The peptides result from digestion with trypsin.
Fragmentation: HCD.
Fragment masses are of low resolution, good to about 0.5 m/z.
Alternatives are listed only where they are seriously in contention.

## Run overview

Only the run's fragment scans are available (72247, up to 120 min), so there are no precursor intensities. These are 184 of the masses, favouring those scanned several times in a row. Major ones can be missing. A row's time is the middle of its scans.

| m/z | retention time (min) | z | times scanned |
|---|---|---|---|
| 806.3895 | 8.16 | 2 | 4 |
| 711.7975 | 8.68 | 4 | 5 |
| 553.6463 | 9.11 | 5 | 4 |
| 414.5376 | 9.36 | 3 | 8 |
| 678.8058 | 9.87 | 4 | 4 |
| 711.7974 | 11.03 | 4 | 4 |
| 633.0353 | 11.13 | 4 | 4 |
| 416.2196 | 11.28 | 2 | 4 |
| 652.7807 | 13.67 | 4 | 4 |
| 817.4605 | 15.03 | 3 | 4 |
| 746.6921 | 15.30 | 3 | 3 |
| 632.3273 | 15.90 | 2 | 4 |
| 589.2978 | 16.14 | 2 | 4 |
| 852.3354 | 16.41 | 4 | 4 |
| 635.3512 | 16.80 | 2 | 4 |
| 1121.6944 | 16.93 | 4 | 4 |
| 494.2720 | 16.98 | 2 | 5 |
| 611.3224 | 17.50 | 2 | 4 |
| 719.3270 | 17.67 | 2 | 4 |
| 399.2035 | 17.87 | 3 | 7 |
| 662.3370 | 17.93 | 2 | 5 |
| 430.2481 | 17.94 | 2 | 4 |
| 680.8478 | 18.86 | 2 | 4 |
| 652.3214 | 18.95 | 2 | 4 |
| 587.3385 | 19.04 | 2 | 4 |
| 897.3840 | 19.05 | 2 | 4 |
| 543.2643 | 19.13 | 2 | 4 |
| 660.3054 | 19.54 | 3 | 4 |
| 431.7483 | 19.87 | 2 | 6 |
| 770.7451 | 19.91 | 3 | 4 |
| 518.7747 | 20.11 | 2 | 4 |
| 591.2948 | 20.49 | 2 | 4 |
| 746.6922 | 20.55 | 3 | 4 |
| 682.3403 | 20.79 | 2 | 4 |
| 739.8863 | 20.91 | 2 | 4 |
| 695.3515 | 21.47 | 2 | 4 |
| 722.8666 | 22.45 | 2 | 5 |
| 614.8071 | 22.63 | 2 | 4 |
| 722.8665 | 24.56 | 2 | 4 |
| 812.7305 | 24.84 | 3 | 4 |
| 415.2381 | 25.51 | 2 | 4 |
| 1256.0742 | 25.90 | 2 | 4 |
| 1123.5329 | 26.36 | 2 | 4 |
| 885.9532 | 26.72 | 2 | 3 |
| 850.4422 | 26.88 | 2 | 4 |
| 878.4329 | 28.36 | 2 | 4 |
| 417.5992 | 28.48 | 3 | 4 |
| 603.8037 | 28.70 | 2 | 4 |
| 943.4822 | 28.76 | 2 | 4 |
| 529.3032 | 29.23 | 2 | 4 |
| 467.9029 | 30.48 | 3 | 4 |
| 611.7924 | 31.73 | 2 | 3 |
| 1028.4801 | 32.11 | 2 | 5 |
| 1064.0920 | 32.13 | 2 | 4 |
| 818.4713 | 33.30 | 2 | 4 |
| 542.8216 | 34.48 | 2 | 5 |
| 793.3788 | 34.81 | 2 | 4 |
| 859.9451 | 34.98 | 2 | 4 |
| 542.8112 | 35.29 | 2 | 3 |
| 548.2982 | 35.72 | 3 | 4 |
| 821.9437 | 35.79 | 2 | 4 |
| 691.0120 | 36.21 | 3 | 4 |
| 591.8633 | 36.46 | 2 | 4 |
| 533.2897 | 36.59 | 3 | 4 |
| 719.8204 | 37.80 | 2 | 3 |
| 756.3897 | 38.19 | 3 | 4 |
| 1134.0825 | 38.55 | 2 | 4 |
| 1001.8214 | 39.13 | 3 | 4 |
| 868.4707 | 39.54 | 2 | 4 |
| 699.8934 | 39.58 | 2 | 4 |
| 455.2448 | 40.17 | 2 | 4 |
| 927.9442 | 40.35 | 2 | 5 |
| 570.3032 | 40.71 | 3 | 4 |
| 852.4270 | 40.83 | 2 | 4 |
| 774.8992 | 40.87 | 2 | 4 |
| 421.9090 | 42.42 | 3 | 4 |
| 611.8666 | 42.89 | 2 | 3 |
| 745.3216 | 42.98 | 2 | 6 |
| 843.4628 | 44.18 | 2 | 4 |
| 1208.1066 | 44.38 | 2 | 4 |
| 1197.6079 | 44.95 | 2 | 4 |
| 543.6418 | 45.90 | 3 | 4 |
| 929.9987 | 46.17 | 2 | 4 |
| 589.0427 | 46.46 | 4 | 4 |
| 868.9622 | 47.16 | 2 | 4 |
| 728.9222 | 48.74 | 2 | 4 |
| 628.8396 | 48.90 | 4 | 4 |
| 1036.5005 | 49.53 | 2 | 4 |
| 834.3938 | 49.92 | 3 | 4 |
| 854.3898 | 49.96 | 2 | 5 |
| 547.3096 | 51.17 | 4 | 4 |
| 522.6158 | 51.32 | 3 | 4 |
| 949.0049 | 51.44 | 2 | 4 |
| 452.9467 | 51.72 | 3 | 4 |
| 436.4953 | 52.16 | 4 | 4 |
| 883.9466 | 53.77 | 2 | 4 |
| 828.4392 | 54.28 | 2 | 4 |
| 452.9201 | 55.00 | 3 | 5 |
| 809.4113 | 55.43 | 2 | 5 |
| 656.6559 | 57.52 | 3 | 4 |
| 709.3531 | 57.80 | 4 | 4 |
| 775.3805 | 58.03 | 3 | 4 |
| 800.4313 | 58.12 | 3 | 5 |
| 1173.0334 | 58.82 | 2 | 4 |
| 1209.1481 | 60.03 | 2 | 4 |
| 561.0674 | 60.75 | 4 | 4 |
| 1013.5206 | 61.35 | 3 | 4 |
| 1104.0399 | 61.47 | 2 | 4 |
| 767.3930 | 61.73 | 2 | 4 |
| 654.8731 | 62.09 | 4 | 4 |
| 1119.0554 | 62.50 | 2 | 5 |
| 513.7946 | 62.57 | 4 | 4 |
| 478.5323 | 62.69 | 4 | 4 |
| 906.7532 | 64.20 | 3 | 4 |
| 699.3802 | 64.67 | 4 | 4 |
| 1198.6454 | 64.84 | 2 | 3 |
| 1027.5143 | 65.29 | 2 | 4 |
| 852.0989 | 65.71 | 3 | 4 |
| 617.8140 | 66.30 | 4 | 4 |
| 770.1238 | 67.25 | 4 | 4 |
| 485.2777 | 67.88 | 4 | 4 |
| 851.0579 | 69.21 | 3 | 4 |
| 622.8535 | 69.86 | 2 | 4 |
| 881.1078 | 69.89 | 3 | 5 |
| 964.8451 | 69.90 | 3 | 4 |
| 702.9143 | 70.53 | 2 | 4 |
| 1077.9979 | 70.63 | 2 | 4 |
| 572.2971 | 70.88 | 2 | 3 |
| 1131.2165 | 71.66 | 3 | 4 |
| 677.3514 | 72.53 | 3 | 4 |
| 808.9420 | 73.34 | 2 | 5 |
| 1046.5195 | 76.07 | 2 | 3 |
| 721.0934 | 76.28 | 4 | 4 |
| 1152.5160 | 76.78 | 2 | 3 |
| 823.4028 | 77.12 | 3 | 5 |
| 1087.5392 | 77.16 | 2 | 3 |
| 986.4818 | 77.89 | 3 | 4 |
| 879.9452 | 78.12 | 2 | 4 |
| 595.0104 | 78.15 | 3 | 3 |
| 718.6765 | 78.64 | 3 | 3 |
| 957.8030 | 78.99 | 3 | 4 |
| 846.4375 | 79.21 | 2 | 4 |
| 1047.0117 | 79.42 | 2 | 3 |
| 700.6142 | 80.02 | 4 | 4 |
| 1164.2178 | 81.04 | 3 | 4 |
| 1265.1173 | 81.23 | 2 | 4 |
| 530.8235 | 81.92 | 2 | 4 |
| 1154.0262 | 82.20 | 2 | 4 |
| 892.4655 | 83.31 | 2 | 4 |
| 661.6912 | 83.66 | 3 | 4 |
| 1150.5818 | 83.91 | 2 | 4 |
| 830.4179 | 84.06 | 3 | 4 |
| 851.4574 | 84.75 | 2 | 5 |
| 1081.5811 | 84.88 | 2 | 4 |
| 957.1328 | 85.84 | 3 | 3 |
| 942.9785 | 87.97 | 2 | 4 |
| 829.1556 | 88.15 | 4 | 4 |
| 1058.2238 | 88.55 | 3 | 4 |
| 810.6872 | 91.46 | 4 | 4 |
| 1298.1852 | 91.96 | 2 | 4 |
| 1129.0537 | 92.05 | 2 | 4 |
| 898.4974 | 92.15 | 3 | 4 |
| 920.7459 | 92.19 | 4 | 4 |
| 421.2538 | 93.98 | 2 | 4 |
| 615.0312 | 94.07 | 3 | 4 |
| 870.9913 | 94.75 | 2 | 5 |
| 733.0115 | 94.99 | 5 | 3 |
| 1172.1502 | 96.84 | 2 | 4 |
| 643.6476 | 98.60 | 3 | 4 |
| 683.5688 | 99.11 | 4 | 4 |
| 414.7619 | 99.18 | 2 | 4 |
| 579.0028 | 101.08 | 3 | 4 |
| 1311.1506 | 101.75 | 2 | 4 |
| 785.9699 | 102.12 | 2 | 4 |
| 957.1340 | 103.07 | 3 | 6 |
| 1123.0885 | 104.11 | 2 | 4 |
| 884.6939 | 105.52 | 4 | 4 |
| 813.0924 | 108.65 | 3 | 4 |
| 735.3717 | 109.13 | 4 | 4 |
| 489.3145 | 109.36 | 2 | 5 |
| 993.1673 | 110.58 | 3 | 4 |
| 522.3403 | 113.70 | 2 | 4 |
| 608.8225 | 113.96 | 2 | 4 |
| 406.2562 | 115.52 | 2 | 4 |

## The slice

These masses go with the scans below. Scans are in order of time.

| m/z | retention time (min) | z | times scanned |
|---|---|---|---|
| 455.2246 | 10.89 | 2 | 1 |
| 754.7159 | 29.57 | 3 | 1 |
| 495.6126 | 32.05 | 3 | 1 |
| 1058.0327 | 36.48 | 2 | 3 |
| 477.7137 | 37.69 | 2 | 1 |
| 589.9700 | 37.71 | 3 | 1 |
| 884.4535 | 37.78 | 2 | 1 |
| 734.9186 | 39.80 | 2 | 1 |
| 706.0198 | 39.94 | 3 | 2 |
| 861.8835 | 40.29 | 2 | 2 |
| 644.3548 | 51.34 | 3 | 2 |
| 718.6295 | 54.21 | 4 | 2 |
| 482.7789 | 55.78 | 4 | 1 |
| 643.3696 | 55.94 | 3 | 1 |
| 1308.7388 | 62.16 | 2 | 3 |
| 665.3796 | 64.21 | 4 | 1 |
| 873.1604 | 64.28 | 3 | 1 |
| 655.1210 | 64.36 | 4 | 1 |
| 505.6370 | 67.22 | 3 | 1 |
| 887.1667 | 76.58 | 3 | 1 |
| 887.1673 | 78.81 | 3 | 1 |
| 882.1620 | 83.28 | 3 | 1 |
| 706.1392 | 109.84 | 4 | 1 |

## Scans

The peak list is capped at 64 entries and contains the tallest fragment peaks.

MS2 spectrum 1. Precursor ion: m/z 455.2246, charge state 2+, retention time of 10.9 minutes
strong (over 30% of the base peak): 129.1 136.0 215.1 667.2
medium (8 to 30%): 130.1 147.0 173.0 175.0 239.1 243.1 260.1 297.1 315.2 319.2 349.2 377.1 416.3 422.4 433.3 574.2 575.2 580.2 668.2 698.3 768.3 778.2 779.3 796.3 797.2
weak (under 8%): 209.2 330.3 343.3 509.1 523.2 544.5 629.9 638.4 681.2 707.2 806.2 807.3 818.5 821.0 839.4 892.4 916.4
Fragment matches: {"175.0": "y1", "215.1": "a2", "243.1": "b2", "319.2": "y3", "433.3": "y4", "574.2": "b5-NH3", "575.2": "b5-NH3 13C", "580.2": "y5", "667.2": "y6", "668.2": "y6 13C", "707.2": "a7", "796.3": "y7", "797.2": "y7 13C"}
Top candidate: LESFNGSR [0.99]

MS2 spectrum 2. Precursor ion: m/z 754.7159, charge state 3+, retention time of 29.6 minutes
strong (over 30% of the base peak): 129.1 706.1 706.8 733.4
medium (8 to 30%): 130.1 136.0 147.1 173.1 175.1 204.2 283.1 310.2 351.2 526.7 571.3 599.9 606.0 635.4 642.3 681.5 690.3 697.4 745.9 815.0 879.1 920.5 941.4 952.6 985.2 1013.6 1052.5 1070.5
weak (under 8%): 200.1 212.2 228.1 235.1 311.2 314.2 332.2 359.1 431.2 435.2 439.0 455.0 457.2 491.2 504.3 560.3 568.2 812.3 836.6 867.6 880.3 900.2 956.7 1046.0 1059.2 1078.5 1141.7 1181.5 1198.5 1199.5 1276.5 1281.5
Fragment matches: {"129.1": "y1-H2O", "147.1": "y1", "173.1": "b2", "204.2": "y2", "212.2": "b3-H2O", "351.2": "y3", "359.1": "b4", "571.3": "y9²⁺", "697.4": "y17³⁺", "706.1": "b18³⁺", "815.0": "y13²⁺", "879.1": "y14²⁺", "900.2": "b15²⁺", "952.6": "y15²⁺", "956.7": "b16²⁺", "1141.7": "y9"}
Top candidate: ATGEM[+15.9949]KEQTEWHRVVLFGK [0.99]

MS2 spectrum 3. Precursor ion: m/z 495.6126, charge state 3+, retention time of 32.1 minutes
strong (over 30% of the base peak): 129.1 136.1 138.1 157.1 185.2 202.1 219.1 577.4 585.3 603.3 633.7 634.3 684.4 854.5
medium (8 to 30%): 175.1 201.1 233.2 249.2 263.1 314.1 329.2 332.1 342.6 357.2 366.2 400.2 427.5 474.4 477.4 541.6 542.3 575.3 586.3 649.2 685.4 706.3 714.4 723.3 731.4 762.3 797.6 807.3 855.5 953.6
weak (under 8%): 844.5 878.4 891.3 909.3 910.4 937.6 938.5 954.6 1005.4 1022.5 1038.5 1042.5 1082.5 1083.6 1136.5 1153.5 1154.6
Fragment matches: {"157.1": "y1-H2O", "175.1": "y1", "202.1": "b4²⁺ or b2-NH3", "219.1": "b2", "314.1": "b3-H2O", "329.2": "y3", "332.1": "b3", "342.6": "y7²⁺", "400.2": "y4", "477.4": "y10²⁺", "541.6": "y11²⁺", "577.4": "y12²⁺", "585.3": "y6", "586.3": "y6 13C", "603.3": "a6", "634.3": "y13²⁺", "684.4": "y7", "685.4": "y7 13C", "797.6": "y8", "854.5": "y9", "855.5": "y9 13C", "953.6": "y10", "954.6": "y10 13C", "1082.5": "y11", "1153.5": "y12"}
Top candidate: AM[+15.9949]LAEVGLVGKAPGR [0.99]

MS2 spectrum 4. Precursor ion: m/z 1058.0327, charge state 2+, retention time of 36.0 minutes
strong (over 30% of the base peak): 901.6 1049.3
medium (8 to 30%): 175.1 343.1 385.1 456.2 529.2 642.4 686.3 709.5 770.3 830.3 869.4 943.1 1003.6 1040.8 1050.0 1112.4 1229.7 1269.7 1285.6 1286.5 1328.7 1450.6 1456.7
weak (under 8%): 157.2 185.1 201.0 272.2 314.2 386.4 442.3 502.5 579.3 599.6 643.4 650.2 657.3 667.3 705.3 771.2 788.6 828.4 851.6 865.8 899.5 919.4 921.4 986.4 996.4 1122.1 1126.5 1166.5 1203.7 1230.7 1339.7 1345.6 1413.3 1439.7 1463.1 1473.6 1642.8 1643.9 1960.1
Fragment matches: {"175.1": "y1", "185.1": "b2", "385.1": "b4", "442.3": "y4-NH3", "456.2": "b5", "502.5": "y9²⁺", "642.4": "b6", "686.3": "y6", "770.3": "b7", "771.2": "b7 13C", "830.3": "y14²⁺", "869.4": "b8", "899.5": "y8-NH3", "901.6": "y16²⁺", "986.4": "y9-NH3", "1003.6": "y9", "1049.3": "parent-H2O²⁺", "1112.4": "b10", "1328.7": "y12-NH3", "1345.6": "y12", "1456.7": "y13-NH3", "1473.6": "y13", "1642.8": "y14-NH3", "1643.9": "y14-NH3 13C"}
Top candidate: IAEAAWQVNESTENIGARR [0.99]

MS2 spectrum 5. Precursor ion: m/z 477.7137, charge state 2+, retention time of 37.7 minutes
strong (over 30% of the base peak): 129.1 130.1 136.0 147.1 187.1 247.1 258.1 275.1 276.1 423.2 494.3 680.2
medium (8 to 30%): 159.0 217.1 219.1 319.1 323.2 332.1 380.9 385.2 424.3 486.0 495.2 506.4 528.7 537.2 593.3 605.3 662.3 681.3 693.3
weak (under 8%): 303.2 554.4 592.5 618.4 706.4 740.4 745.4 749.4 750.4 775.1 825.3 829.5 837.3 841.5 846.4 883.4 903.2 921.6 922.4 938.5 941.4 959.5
Fragment matches: {"129.1": "y1-H2O", "136.0": "Imm-Y", "147.1": "y1", "247.1": "a2", "258.1": "b2-NH3", "275.1": "b2", "276.1": "y2", "303.2": "y5-H2O²⁺", "332.1": "b3", "423.2": "y3", "424.3": "y3 13C", "494.3": "y4", "495.2": "y4 13C", "605.3": "y5-H2O", "662.3": "y6-H2O or b6-NH3", "680.2": "y6", "681.3": "y6 13C", "825.3": "y7-H2O"}
Top candidate: [-17.0265]-QYGEAFEK [0.99]

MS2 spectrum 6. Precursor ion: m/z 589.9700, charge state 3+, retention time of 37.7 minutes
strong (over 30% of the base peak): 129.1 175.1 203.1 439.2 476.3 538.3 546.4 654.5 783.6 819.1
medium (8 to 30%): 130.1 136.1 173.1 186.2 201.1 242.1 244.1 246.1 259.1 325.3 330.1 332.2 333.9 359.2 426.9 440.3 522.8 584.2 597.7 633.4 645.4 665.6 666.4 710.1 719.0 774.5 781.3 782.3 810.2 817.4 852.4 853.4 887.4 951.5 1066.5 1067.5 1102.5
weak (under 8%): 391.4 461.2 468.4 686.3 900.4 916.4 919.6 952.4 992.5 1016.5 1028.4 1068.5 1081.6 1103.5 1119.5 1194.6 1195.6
Fragment matches: {"136.1": "Imm-Y", "175.1": "y1", "203.1": "b2", "259.1": "y2-NH3", "333.9": "y5²⁺", "391.4": "y6²⁺", "439.2": "y3", "440.3": "y3 13C", "522.8": "y13³⁺", "538.3": "y4", "546.4": "y14³⁺", "584.2": "parent-H2O³⁺", "645.4": "b6", "665.6": "b12²⁺", "666.4": "y5", "774.5": "y13-H2O²⁺", "781.3": "y6", "782.3": "y6 13C", "783.6": "y13²⁺", "819.1": "y14²⁺", "1102.5": "b10", "1103.5": "b10 13C"}
Top candidate: MASELLDVQDKVYTR [0.95]

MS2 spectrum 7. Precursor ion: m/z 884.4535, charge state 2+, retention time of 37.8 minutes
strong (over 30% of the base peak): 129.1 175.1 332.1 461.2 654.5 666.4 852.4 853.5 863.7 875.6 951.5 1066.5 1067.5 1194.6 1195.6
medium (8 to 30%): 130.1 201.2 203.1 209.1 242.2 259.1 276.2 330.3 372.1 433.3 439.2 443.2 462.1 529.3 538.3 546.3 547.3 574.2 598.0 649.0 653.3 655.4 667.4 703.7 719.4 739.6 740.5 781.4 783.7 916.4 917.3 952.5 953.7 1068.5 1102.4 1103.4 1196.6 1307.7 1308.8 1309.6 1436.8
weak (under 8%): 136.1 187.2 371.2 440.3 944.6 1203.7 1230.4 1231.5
The same neutral mass as scan 6, at another charge and at about the same time. The peaks in common include scan 6's b2, b10, y3, y4, y5, y6 and y13²⁺.
Fragment matches: {"136.1": "Imm-Y", "175.1": "y1 or a2", "203.1": "b2", "259.1": "y2-NH3", "276.2": "y2", "439.2": "y3", "440.3": "y3 13C", "538.3": "y4", "666.4": "y5", "667.4": "y5 13C", "781.4": "y6", "783.7": "y13²⁺", "875.6": "parent-H2O²⁺", "1102.4": "b10", "1103.4": "b10 13C", "1230.4": "b11", "1231.5": "b11 13C"}
Top candidate: MASELLDVQDKVYTR [0.99]

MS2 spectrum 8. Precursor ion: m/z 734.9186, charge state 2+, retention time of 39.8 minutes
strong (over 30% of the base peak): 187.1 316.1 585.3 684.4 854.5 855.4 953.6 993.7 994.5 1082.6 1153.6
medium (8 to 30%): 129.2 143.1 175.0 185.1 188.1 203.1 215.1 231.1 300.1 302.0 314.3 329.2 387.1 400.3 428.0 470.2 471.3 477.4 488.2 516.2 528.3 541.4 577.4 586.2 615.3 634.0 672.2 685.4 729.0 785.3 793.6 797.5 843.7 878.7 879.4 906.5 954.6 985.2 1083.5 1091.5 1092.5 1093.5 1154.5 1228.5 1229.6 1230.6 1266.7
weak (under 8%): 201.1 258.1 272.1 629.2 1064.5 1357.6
Against scan 3, the neutral mass is about 15.99 Da lighter. Shared peaks include scan 3's y8, y9, y10, y10²⁺, y11, y12, y12²⁺ and y13²⁺. Moved by the same mass: that scan's b2 to 203.1, b3 to 316.1.
Fragment matches: {"175.0": "a2 or y1", "185.1": "b2-H2O", "203.1": "b2", "215.1": "y2-NH3", "316.1": "b3", "329.2": "y3", "387.1": "b4", "400.3": "y4", "428.0": "y9²⁺", "477.4": "y10²⁺", "488.2": "a5", "516.2": "b5", "528.3": "y5", "577.4": "y12²⁺", "585.3": "y6", "586.2": "y6 13C", "615.3": "b6", "634.0": "y13²⁺", "672.2": "b7", "684.4": "y7", "685.4": "y7 13C", "785.3": "b8", "797.5": "y8", "854.5": "y9", "855.4": "y9 13C", "953.6": "y10", "954.6": "y10 13C", "1064.5": "y11-H2O", "1082.6": "y11", "1083.5": "y11 13C", "1153.6": "y12", "1154.5": "y12 13C", "1266.7": "y13"}
Top candidate: AMLAEVGLVGKAPGR [0.99]

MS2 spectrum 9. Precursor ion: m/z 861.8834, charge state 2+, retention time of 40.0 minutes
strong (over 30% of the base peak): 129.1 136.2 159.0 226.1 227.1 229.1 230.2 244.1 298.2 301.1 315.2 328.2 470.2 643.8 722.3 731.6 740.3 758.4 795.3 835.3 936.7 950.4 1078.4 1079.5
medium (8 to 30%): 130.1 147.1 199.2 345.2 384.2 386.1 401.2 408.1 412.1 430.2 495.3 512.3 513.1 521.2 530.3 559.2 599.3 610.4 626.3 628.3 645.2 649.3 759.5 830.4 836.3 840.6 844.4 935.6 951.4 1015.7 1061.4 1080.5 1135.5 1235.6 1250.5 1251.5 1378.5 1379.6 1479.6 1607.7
Fragment matches: {"136.2": "Imm-Y", "226.1": "y2-H2O", "227.1": "y2-NH3", "244.1": "y2", "298.2": "b2-NH3", "315.2": "b2", "345.2": "y3", "412.1": "b3-H2O", "430.2": "b3", "559.2": "b4", "628.3": "y6-NH3", "645.2": "y6", "722.3": "b5", "740.3": "b12²⁺", "835.3": "b6", "836.3": "b6 13C", "950.4": "b7", "951.4": "b7 13C", "1061.4": "b8-NH3", "1078.4": "b8", "1135.5": "b9", "1250.5": "b10", "1251.5": "b10 13C", "1378.5": "b11", "1379.6": "b11 13C", "1479.6": "b12", "1607.7": "b13"}
Top candidate: WKDEYLDQGN[+0.9840]QTQP [0.80] or WKDEYLDQGNQ[+0.9840]TQP [0.15]
The peaks do not settle the modification site.

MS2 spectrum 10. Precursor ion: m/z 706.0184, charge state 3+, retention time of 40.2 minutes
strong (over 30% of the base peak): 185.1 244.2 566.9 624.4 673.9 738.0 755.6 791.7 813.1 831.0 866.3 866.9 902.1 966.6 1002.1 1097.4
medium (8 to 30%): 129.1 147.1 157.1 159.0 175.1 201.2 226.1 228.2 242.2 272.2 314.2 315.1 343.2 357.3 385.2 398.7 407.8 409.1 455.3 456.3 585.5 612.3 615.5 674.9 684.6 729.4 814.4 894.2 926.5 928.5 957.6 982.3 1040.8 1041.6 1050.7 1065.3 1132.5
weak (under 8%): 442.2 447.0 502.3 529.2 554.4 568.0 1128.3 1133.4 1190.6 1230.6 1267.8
Relative to scan 4, the neutral mass is about 0.98 Da heavier. Recurring here: scan 4's b2, b4, b5, y1 and y9²⁺.
Fragment matches: {"157.1": "a2 or y1-H2O", "159.0": "Imm-W", "175.1": "y1", "185.1": "b2", "314.2": "b3", "357.3": "a4", "385.2": "b4", "442.2": "y4-NH3", "456.3": "b5", "502.3": "y9²⁺", "566.9": "y10²⁺", "615.5": "y11-H2O²⁺", "624.4": "y11²⁺", "673.9": "y12²⁺", "738.0": "y13²⁺", "831.0": "y14²⁺", "866.3": "y15²⁺", "902.1": "y16²⁺", "957.6": "y17-H2O²⁺", "966.6": "y17²⁺", "1002.1": "y18²⁺", "1132.5": "y10", "1133.4": "y10 13C", "1230.6": "y11-NH3"}
Top candidate: IAEAAWQVN[+0.9840]ESTENIGARR [0.90] or IAEAAWQVNESTEN[+0.9840]IGARR [0.05]
The peaks do not settle the modification site.

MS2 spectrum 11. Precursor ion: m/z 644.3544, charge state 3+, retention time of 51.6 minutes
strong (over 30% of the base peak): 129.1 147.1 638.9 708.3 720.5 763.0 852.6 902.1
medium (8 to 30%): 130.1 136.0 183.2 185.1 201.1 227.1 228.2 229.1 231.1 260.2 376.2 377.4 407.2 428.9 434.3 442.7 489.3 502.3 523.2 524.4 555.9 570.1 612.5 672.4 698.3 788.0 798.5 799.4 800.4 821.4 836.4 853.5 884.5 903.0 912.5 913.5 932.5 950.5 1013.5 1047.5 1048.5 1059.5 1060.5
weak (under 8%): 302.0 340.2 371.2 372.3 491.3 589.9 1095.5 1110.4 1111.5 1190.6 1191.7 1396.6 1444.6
Fragment matches: {"129.1": "y1-H2O", "147.1": "y1", "260.2": "y2", "340.2": "b3-NH3", "371.2": "b9³⁺", "407.2": "y3", "442.7": "b7²⁺", "491.3": "b8²⁺", "524.4": "y9²⁺", "555.9": "b9²⁺", "612.5": "b10²⁺", "698.3": "b12²⁺", "708.3": "y6", "763.0": "b13²⁺", "788.0": "y13²⁺", "821.4": "y7", "836.4": "b14²⁺", "852.6": "y14²⁺", "884.5": "b7", "902.1": "y15²⁺", "950.5": "y8", "1047.5": "y9", "1048.5": "y9 13C", "1110.4": "b9", "1111.5": "b9 13C"}
Top candidate: KVEERELPELTAEFIK [0.99]

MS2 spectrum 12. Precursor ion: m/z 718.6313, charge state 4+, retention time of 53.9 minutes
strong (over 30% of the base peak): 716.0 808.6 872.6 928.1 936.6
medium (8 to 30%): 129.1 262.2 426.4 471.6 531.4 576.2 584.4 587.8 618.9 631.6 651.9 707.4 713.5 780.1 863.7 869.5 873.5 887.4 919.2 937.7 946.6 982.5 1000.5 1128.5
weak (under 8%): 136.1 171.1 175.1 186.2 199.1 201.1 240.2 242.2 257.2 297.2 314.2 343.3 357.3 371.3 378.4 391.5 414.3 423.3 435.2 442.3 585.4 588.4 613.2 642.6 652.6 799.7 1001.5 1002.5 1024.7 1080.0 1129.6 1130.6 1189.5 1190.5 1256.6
Fragment matches: {"175.1": "y1", "262.2": "y2", "343.3": "b3", "357.3": "b7²⁺", "414.3": "b4", "423.3": "y7²⁺", "531.4": "y9²⁺", "576.2": "y5", "584.4": "b6", "585.4": "b6 13C", "587.8": "y10²⁺", "651.9": "y11²⁺", "713.5": "b7", "716.0": "y12²⁺", "780.1": "y13²⁺", "808.6": "y14²⁺", "869.5": "b9-H2O", "872.6": "y15²⁺", "887.4": "b9", "936.6": "y16²⁺", "982.5": "b10-H2O", "1000.5": "b10", "1001.5": "b10 13C", "1080.0": "y19²⁺", "1128.5": "b11", "1129.6": "b11 13C"}
Top candidate: KTLAGLESSIQQGQQQLSELRANESR [0.50] or KTIAGLESSIQQGQQQLSELRANESR [0.50]
Leucine and isoleucine cannot be told apart here.

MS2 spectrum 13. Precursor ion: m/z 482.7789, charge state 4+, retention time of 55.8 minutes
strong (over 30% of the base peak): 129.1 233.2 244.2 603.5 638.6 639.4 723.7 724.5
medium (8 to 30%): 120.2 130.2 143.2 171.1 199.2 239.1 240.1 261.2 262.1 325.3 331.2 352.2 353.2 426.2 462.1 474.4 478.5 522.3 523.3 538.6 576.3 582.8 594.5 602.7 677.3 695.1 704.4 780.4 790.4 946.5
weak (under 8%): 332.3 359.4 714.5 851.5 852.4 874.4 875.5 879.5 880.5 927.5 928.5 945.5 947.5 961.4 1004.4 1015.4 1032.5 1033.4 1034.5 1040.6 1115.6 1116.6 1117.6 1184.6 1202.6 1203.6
Fragment matches: {"120.2": "Imm-F", "129.1": "y1-H2O", "239.1": "b2-H2O", "240.1": "b2-NH3", "244.2": "y2", "331.2": "y3", "352.2": "b3-H2O", "353.2": "b3-NH3 or y6²⁺", "359.4": "y9³⁺", "426.2": "y11³⁺", "478.5": "parent-H2O⁴⁺", "522.3": "b5-H2O", "538.6": "y9²⁺", "602.7": "y10²⁺", "638.6": "y11²⁺", "695.1": "y12²⁺", "714.5": "y13-H2O²⁺", "723.7": "y13²⁺", "780.4": "y14²⁺", "790.4": "b14-H2O²⁺"}
Top candidate: QQIIGLAEVRDVFKSPK [0.99]

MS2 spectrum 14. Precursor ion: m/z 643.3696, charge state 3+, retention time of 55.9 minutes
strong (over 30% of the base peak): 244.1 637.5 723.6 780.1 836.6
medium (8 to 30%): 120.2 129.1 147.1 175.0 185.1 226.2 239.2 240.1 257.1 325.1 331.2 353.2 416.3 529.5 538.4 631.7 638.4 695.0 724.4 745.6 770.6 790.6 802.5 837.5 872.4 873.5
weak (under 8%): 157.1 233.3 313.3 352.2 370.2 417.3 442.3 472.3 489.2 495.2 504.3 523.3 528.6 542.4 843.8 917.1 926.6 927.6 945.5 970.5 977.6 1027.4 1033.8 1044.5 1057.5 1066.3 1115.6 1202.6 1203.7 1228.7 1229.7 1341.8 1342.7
Same neutral mass as scan 13, at another charge and at about the same time. Recurring here: scan 13's y2, y3, y9²⁺, y12²⁺, y13²⁺ and y14²⁺.
Fragment matches: {"120.2": "Imm-F", "129.1": "y1-H2O or b2²⁺", "147.1": "y1", "226.2": "y2-H2O", "239.2": "b2-H2O", "240.1": "b2-NH3", "244.1": "y2", "257.1": "b2", "313.3": "y3-H2O", "331.2": "y3", "352.2": "b3-H2O", "353.2": "b3-NH3 or y6²⁺", "370.2": "b3", "442.3": "y4-NH3", "523.3": "b5-NH3", "529.5": "y9-H2O²⁺", "538.4": "y9²⁺", "637.5": "parent-H2O³⁺", "695.0": "y12²⁺", "723.6": "y13²⁺", "780.1": "y14²⁺", "790.6": "b14-H2O²⁺", "802.5": "y7-H2O", "836.6": "y15²⁺"}
Top candidate: QQIIGLAEVRDVFKSPK [0.99]

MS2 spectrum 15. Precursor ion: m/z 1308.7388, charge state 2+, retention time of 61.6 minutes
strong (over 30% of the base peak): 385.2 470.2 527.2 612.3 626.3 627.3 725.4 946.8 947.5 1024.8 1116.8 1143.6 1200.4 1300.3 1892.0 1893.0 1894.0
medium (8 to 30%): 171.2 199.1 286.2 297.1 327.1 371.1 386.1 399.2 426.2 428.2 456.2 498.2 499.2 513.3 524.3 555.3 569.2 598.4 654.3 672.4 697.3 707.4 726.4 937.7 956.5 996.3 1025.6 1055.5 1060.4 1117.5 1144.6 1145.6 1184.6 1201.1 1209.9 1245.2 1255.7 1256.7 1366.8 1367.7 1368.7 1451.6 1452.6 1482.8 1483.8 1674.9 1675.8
Fragment matches: {"171.2": "a2", "199.1": "b2", "385.2": "b4", "386.1": "b4 13C", "428.2": "y4-H2O", "498.2": "b5", "569.2": "b6", "598.4": "a7", "626.3": "b7", "627.3": "b7 13C", "654.3": "y6-H2O", "672.4": "y6", "697.3": "a8", "707.4": "b8-H2O", "725.4": "b8", "726.4": "b8 13C", "937.7": "y17-H2O²⁺", "946.8": "y17²⁺", "956.5": "y8", "996.3": "y18²⁺", "1024.8": "y19²⁺", "1055.5": "y9", "1060.4": "y20²⁺", "1116.8": "y21²⁺", "1117.5": "b12-NH3", "1184.6": "y10", "1200.4": "b23²⁺", "1209.9": "y23²⁺", "1255.7": "y11", "1256.7": "y11 13C", "1368.7": "y12", "1482.8": "y13", "1483.8": "y13 13C", "1892.0": "y17"}
Top candidate: VVADIAGVPAQINIAEVRKPELDAK [0.99]

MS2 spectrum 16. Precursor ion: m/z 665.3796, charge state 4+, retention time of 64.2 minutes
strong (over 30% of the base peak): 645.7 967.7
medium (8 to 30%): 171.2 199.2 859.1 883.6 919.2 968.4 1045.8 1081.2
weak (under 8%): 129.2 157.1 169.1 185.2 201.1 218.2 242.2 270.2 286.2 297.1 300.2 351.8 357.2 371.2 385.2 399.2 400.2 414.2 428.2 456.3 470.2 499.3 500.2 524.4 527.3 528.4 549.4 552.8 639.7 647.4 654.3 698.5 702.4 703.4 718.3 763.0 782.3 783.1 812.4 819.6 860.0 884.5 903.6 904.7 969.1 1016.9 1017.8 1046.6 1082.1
Relative to scan 15, this peptide measures about 42.03 Da heavier. Shared peaks include that scan's b2 and b4. Shifted by that mass, divided by the ion's charge: scan 15's y17²⁺ to 967.7, y19²⁺ to 1045.8, y20²⁺ to 1081.2.
Fragment matches: {"129.2": "y1-H2O", "171.2": "a2", "199.2": "b2", "218.2": "y2", "242.2": "a3", "270.2": "b3", "385.2": "b4", "428.2": "y4-H2O", "645.7": "y17³⁺", "654.3": "y6-H2O", "763.0": "y13²⁺", "819.6": "y14²⁺", "883.6": "y15²⁺", "919.2": "y16²⁺", "967.7": "y17²⁺", "1045.8": "y19²⁺", "1081.2": "y20²⁺"}
Top candidate: VVADIAGVPAQINIAEVRK[+42.0106]PELDAK [0.70]

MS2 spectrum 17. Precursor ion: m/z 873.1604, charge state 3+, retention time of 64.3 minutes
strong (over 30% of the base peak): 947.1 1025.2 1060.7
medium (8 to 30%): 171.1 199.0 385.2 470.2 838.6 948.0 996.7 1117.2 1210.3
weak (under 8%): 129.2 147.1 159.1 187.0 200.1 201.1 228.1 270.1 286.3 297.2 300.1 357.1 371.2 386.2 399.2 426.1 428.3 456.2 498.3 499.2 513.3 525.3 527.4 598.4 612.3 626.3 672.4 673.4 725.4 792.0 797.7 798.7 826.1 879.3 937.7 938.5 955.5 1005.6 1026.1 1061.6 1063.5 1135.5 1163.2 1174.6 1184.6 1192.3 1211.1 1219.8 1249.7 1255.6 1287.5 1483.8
Compared with scan 15, the neutral mass is about 1.00 Da heavier. Shared peaks include that scan's y10, y11, y17²⁺, y18²⁺, y19²⁺, y20²⁺, y21²⁺ and y23²⁺.
Fragment matches: {"129.2": "y1-H2O", "147.1": "y1", "171.1": "a2", "199.0": "b2", "270.1": "b3", "385.2": "b4", "386.2": "b4 13C", "428.3": "y4-H2O", "470.2": "a5", "498.3": "b5", "626.3": "b7", "672.4": "y6", "725.4": "b8", "947.1": "y17²⁺", "996.7": "y18²⁺", "1025.2": "y19²⁺", "1060.7": "y20²⁺", "1117.2": "y21²⁺", "1174.6": "y22²⁺", "1184.6": "y10", "1210.3": "y23²⁺", "1249.7": "b13", "1255.6": "y11", "1483.8": "y13"}
Top candidate: VVADIAGVPAQIN[+0.9840]IAEVRKPELDAK [0.65] or VVADIAGVPAQ[+0.9840]INIAEVRKPELDAK [0.30]
The peaks do not settle the modification site.

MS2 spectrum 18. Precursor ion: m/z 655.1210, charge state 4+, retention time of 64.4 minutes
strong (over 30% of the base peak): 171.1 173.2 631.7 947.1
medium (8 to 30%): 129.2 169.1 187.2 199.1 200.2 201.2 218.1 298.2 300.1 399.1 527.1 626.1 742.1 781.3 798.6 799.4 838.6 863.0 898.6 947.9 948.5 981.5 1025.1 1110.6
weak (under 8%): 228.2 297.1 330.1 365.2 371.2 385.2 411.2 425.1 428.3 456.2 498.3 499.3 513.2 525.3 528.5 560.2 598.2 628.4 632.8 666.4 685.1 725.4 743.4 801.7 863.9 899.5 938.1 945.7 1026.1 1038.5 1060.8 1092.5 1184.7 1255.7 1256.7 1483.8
Compared with scan 15, this peptide measures about 0.99 Da heavier. Shared peaks include scan 15's b4, b5, b8, y10, y11, y17²⁺, y19²⁺ and y20²⁺.
Fragment matches: {"129.2": "y1-H2O", "171.1": "a2", "199.1": "b2", "201.2": "y2-NH3", "218.1": "y2", "385.2": "b4", "428.3": "y4-H2O", "498.3": "b5", "527.1": "y14-H2O³⁺", "528.5": "y9²⁺", "628.4": "y11²⁺", "631.7": "y17³⁺", "685.1": "y12²⁺", "725.4": "b8", "742.1": "y13²⁺", "863.0": "y15²⁺", "898.6": "y16²⁺", "938.1": "y17-H2O²⁺", "947.1": "y17²⁺", "1025.1": "y19²⁺", "1038.5": "y9-NH3", "1060.8": "y20²⁺", "1184.7": "y10", "1255.7": "y11", "1256.7": "y11 13C", "1483.8": "y13"}
Top candidate: VVADIAGVPAQIN[+0.9840]IAEVRKPELDAK [0.70] or VVADIAGVPAQ[+0.9840]INIAEVRKPELDAK [0.25]
The peaks do not settle the modification site.

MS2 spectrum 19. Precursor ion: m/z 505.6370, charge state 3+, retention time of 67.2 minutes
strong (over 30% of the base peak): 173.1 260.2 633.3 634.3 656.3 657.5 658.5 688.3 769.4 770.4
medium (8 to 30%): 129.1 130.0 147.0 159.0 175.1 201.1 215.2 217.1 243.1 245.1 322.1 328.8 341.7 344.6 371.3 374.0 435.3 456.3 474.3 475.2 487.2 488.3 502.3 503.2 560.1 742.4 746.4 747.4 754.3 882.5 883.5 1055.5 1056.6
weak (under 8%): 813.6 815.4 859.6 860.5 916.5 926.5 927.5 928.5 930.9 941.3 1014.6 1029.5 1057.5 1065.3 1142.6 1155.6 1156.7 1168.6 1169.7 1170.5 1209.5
Fragment matches: {"129.1": "y1-H2O", "147.0": "y1", "173.1": "a2", "201.1": "b2", "243.1": "y2-NH3", "260.2": "y2", "328.8": "b6²⁺", "374.0": "y6²⁺", "456.3": "b4", "502.3": "y4", "633.3": "y5", "634.3": "y5 13C", "656.3": "b6", "657.5": "y11²⁺", "746.4": "y6", "769.4": "b7", "859.6": "y7", "882.5": "b8"}
Top candidate: TVVREALIMLEIK [0.99]

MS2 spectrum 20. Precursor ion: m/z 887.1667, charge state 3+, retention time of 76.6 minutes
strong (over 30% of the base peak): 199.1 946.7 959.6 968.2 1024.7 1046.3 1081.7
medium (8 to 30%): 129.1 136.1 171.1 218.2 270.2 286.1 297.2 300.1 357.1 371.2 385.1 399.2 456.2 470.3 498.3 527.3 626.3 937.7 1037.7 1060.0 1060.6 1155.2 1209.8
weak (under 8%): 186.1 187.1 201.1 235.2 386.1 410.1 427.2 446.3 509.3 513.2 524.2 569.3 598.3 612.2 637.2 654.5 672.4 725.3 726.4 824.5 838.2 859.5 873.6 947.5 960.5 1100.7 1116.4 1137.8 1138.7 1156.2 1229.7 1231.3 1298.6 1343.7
Fragment matches: {"129.1": "y1-H2O", "171.1": "a2", "199.1": "b2", "201.1": "y2-NH3", "218.2": "y2", "270.2": "b3", "385.1": "b4", "386.1": "b4 13C", "446.3": "y4", "470.3": "a5", "498.3": "b5", "569.3": "b6", "626.3": "b7", "725.3": "b8", "726.4": "b8 13C", "968.2": "y17²⁺", "1046.3": "y19²⁺", "1081.7": "y20²⁺", "1155.2": "b22-H2O²⁺", "1231.3": "y23²⁺", "1298.6": "y11", "1343.7": "b14-H2O"}
Top candidate: VVADIAGVPAQINIAEVRK[+43.0058]PELDAK [0.35]

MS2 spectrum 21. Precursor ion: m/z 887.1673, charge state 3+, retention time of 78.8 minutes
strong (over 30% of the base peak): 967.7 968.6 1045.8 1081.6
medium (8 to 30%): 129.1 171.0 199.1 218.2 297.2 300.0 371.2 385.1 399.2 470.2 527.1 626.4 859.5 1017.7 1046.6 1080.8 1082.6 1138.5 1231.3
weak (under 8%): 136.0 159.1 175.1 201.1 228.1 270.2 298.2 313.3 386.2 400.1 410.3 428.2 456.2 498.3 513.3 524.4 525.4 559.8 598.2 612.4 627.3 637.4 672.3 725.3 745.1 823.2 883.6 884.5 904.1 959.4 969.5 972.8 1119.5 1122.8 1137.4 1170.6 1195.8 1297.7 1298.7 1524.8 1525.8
Against scan 15, the neutral mass is about 43.02 Da heavier. The peaks in common include scan 15's b2, b4, b5, b7, b8 and y6. Moved by the same mass, divided by the ion's charge: scan 15's y11 to 1298.7, y13 to 1525.8, y18²⁺ to 1017.7, y19²⁺ to 1045.8, y20²⁺ to 1081.6.
Fragment matches: {"129.1": "y1-H2O", "171.0": "a2", "199.1": "b2", "201.1": "y2-NH3", "218.2": "y2", "270.2": "b3", "385.1": "b4", "386.2": "b4 13C", "428.2": "y4-H2O", "470.2": "a5", "498.3": "b5", "626.4": "b7", "627.3": "b7 13C", "672.3": "y6", "725.3": "b8", "967.7": "y17²⁺", "1017.7": "y18²⁺", "1045.8": "y19²⁺", "1080.8": "y9-H2O", "1081.6": "y20²⁺", "1138.5": "y21²⁺", "1195.8": "y22²⁺", "1231.3": "y23²⁺", "1298.7": "y11", "1525.8": "y13"}
Top candidate: VVADIAGVPAQINIAEVRK[+43.0058]PELDAK [0.80]

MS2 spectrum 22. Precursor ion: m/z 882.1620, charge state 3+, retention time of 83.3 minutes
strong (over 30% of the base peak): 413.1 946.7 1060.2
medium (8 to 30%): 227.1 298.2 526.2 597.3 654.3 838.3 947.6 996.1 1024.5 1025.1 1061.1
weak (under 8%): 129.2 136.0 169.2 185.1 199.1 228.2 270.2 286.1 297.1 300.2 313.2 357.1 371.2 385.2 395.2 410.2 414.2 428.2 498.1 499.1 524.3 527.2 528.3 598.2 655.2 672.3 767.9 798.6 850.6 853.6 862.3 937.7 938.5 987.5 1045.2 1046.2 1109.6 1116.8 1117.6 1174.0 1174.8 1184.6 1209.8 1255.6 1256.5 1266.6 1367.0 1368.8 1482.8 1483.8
Compared with scan 15, this peptide measures about 28.00 Da heavier. The peaks in common include that scan's y12, y13, y17²⁺, y18²⁺, y19²⁺, y20²⁺, y21²⁺ and y23²⁺. Shifted by that mass: that scan's b2 to 227.1, b4 to 413.1, b5 to 526.2, b6 to 597.3, b7 to 654.3.
Fragment matches: {"199.1": "a2", "227.1": "b2", "270.2": "a3", "298.2": "b3", "395.2": "b4-H2O", "413.1": "b4", "414.2": "b4 13C", "428.2": "y4-H2O", "526.2": "b5", "527.2": "b5 13C", "597.3": "b6", "598.2": "b6 13C", "654.3": "b7", "672.3": "y6", "798.6": "y14²⁺", "850.6": "b9", "938.5": "y8-H2O", "946.7": "y17²⁺", "996.1": "y18²⁺", "1024.5": "y19²⁺", "1060.2": "y20²⁺", "1116.8": "y21²⁺", "1184.6": "y10", "1209.8": "y23²⁺", "1255.6": "y11", "1256.5": "y11 13C", "1368.8": "y12", "1482.8": "y13", "1483.8": "y13 13C"}
Top candidate: [+27.9949]-VVADIAGVPAQINIAEVRKPELDAK [0.90]

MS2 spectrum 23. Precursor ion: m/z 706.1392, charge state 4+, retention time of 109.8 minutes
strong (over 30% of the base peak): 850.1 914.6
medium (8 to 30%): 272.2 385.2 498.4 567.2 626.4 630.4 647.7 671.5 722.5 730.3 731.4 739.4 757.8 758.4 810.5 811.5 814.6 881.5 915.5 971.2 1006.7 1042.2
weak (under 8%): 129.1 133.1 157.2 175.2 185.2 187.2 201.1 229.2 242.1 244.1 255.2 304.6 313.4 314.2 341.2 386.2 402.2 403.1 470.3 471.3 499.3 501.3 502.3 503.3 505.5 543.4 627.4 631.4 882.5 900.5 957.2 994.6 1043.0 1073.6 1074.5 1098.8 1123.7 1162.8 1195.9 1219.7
Fragment matches: none made
Top candidate: not identified

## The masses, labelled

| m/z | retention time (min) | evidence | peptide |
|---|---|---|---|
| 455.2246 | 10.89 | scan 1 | LESFNGSR |
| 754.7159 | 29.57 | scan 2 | ATGEM[+15.9949]KEQTEWHRVVLFGK |
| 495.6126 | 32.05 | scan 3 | AM[+15.9949]LAEVGLVGKAPGR |
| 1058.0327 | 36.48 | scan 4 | IAEAAWQVNESTENIGARR |
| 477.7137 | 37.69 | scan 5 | [-17.0265]-QYGEAFEK |
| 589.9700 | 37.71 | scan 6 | MASELLDVQDKVYTR |
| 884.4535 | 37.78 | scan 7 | MASELLDVQDKVYTR |
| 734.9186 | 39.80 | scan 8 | AMLAEVGLVGKAPGR |
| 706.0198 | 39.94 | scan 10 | IAEAAWQVN[+0.9840]ESTENIGARR (site uncertain) |
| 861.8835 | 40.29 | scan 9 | WKDEYLDQGN[+0.9840]QTQP (site uncertain) |
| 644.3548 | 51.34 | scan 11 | KVEERELPELTAEFIK |
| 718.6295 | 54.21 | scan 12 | KTLAGLESSIQQGQQQLSELRANESR (I or L uncertain) |
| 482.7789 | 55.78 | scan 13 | QQIIGLAEVRDVFKSPK |
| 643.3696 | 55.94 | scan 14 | QQIIGLAEVRDVFKSPK |
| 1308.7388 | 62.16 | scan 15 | VVADIAGVPAQINIAEVRKPELDAK |
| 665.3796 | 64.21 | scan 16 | VVADIAGVPAQINIAEVRK[+42.0106]PELDAK (uncertain) |
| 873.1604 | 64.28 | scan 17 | VVADIAGVPAQIN[+0.9840]IAEVRKPELDAK (site uncertain) |
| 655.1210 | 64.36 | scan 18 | VVADIAGVPAQIN[+0.9840]IAEVRKPELDAK (site uncertain) |
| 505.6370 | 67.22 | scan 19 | TVVREALIMLEIK |
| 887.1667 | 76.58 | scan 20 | VVADIAGVPAQINIAEVRK[+43.0058]PELDAK (only a guess) |
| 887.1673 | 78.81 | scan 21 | VVADIAGVPAQINIAEVRK[+43.0058]PELDAK (uncertain) |
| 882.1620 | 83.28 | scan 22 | [+27.9949]-VVADIAGVPAQINIAEVRKPELDAK |
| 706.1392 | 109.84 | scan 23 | unknown |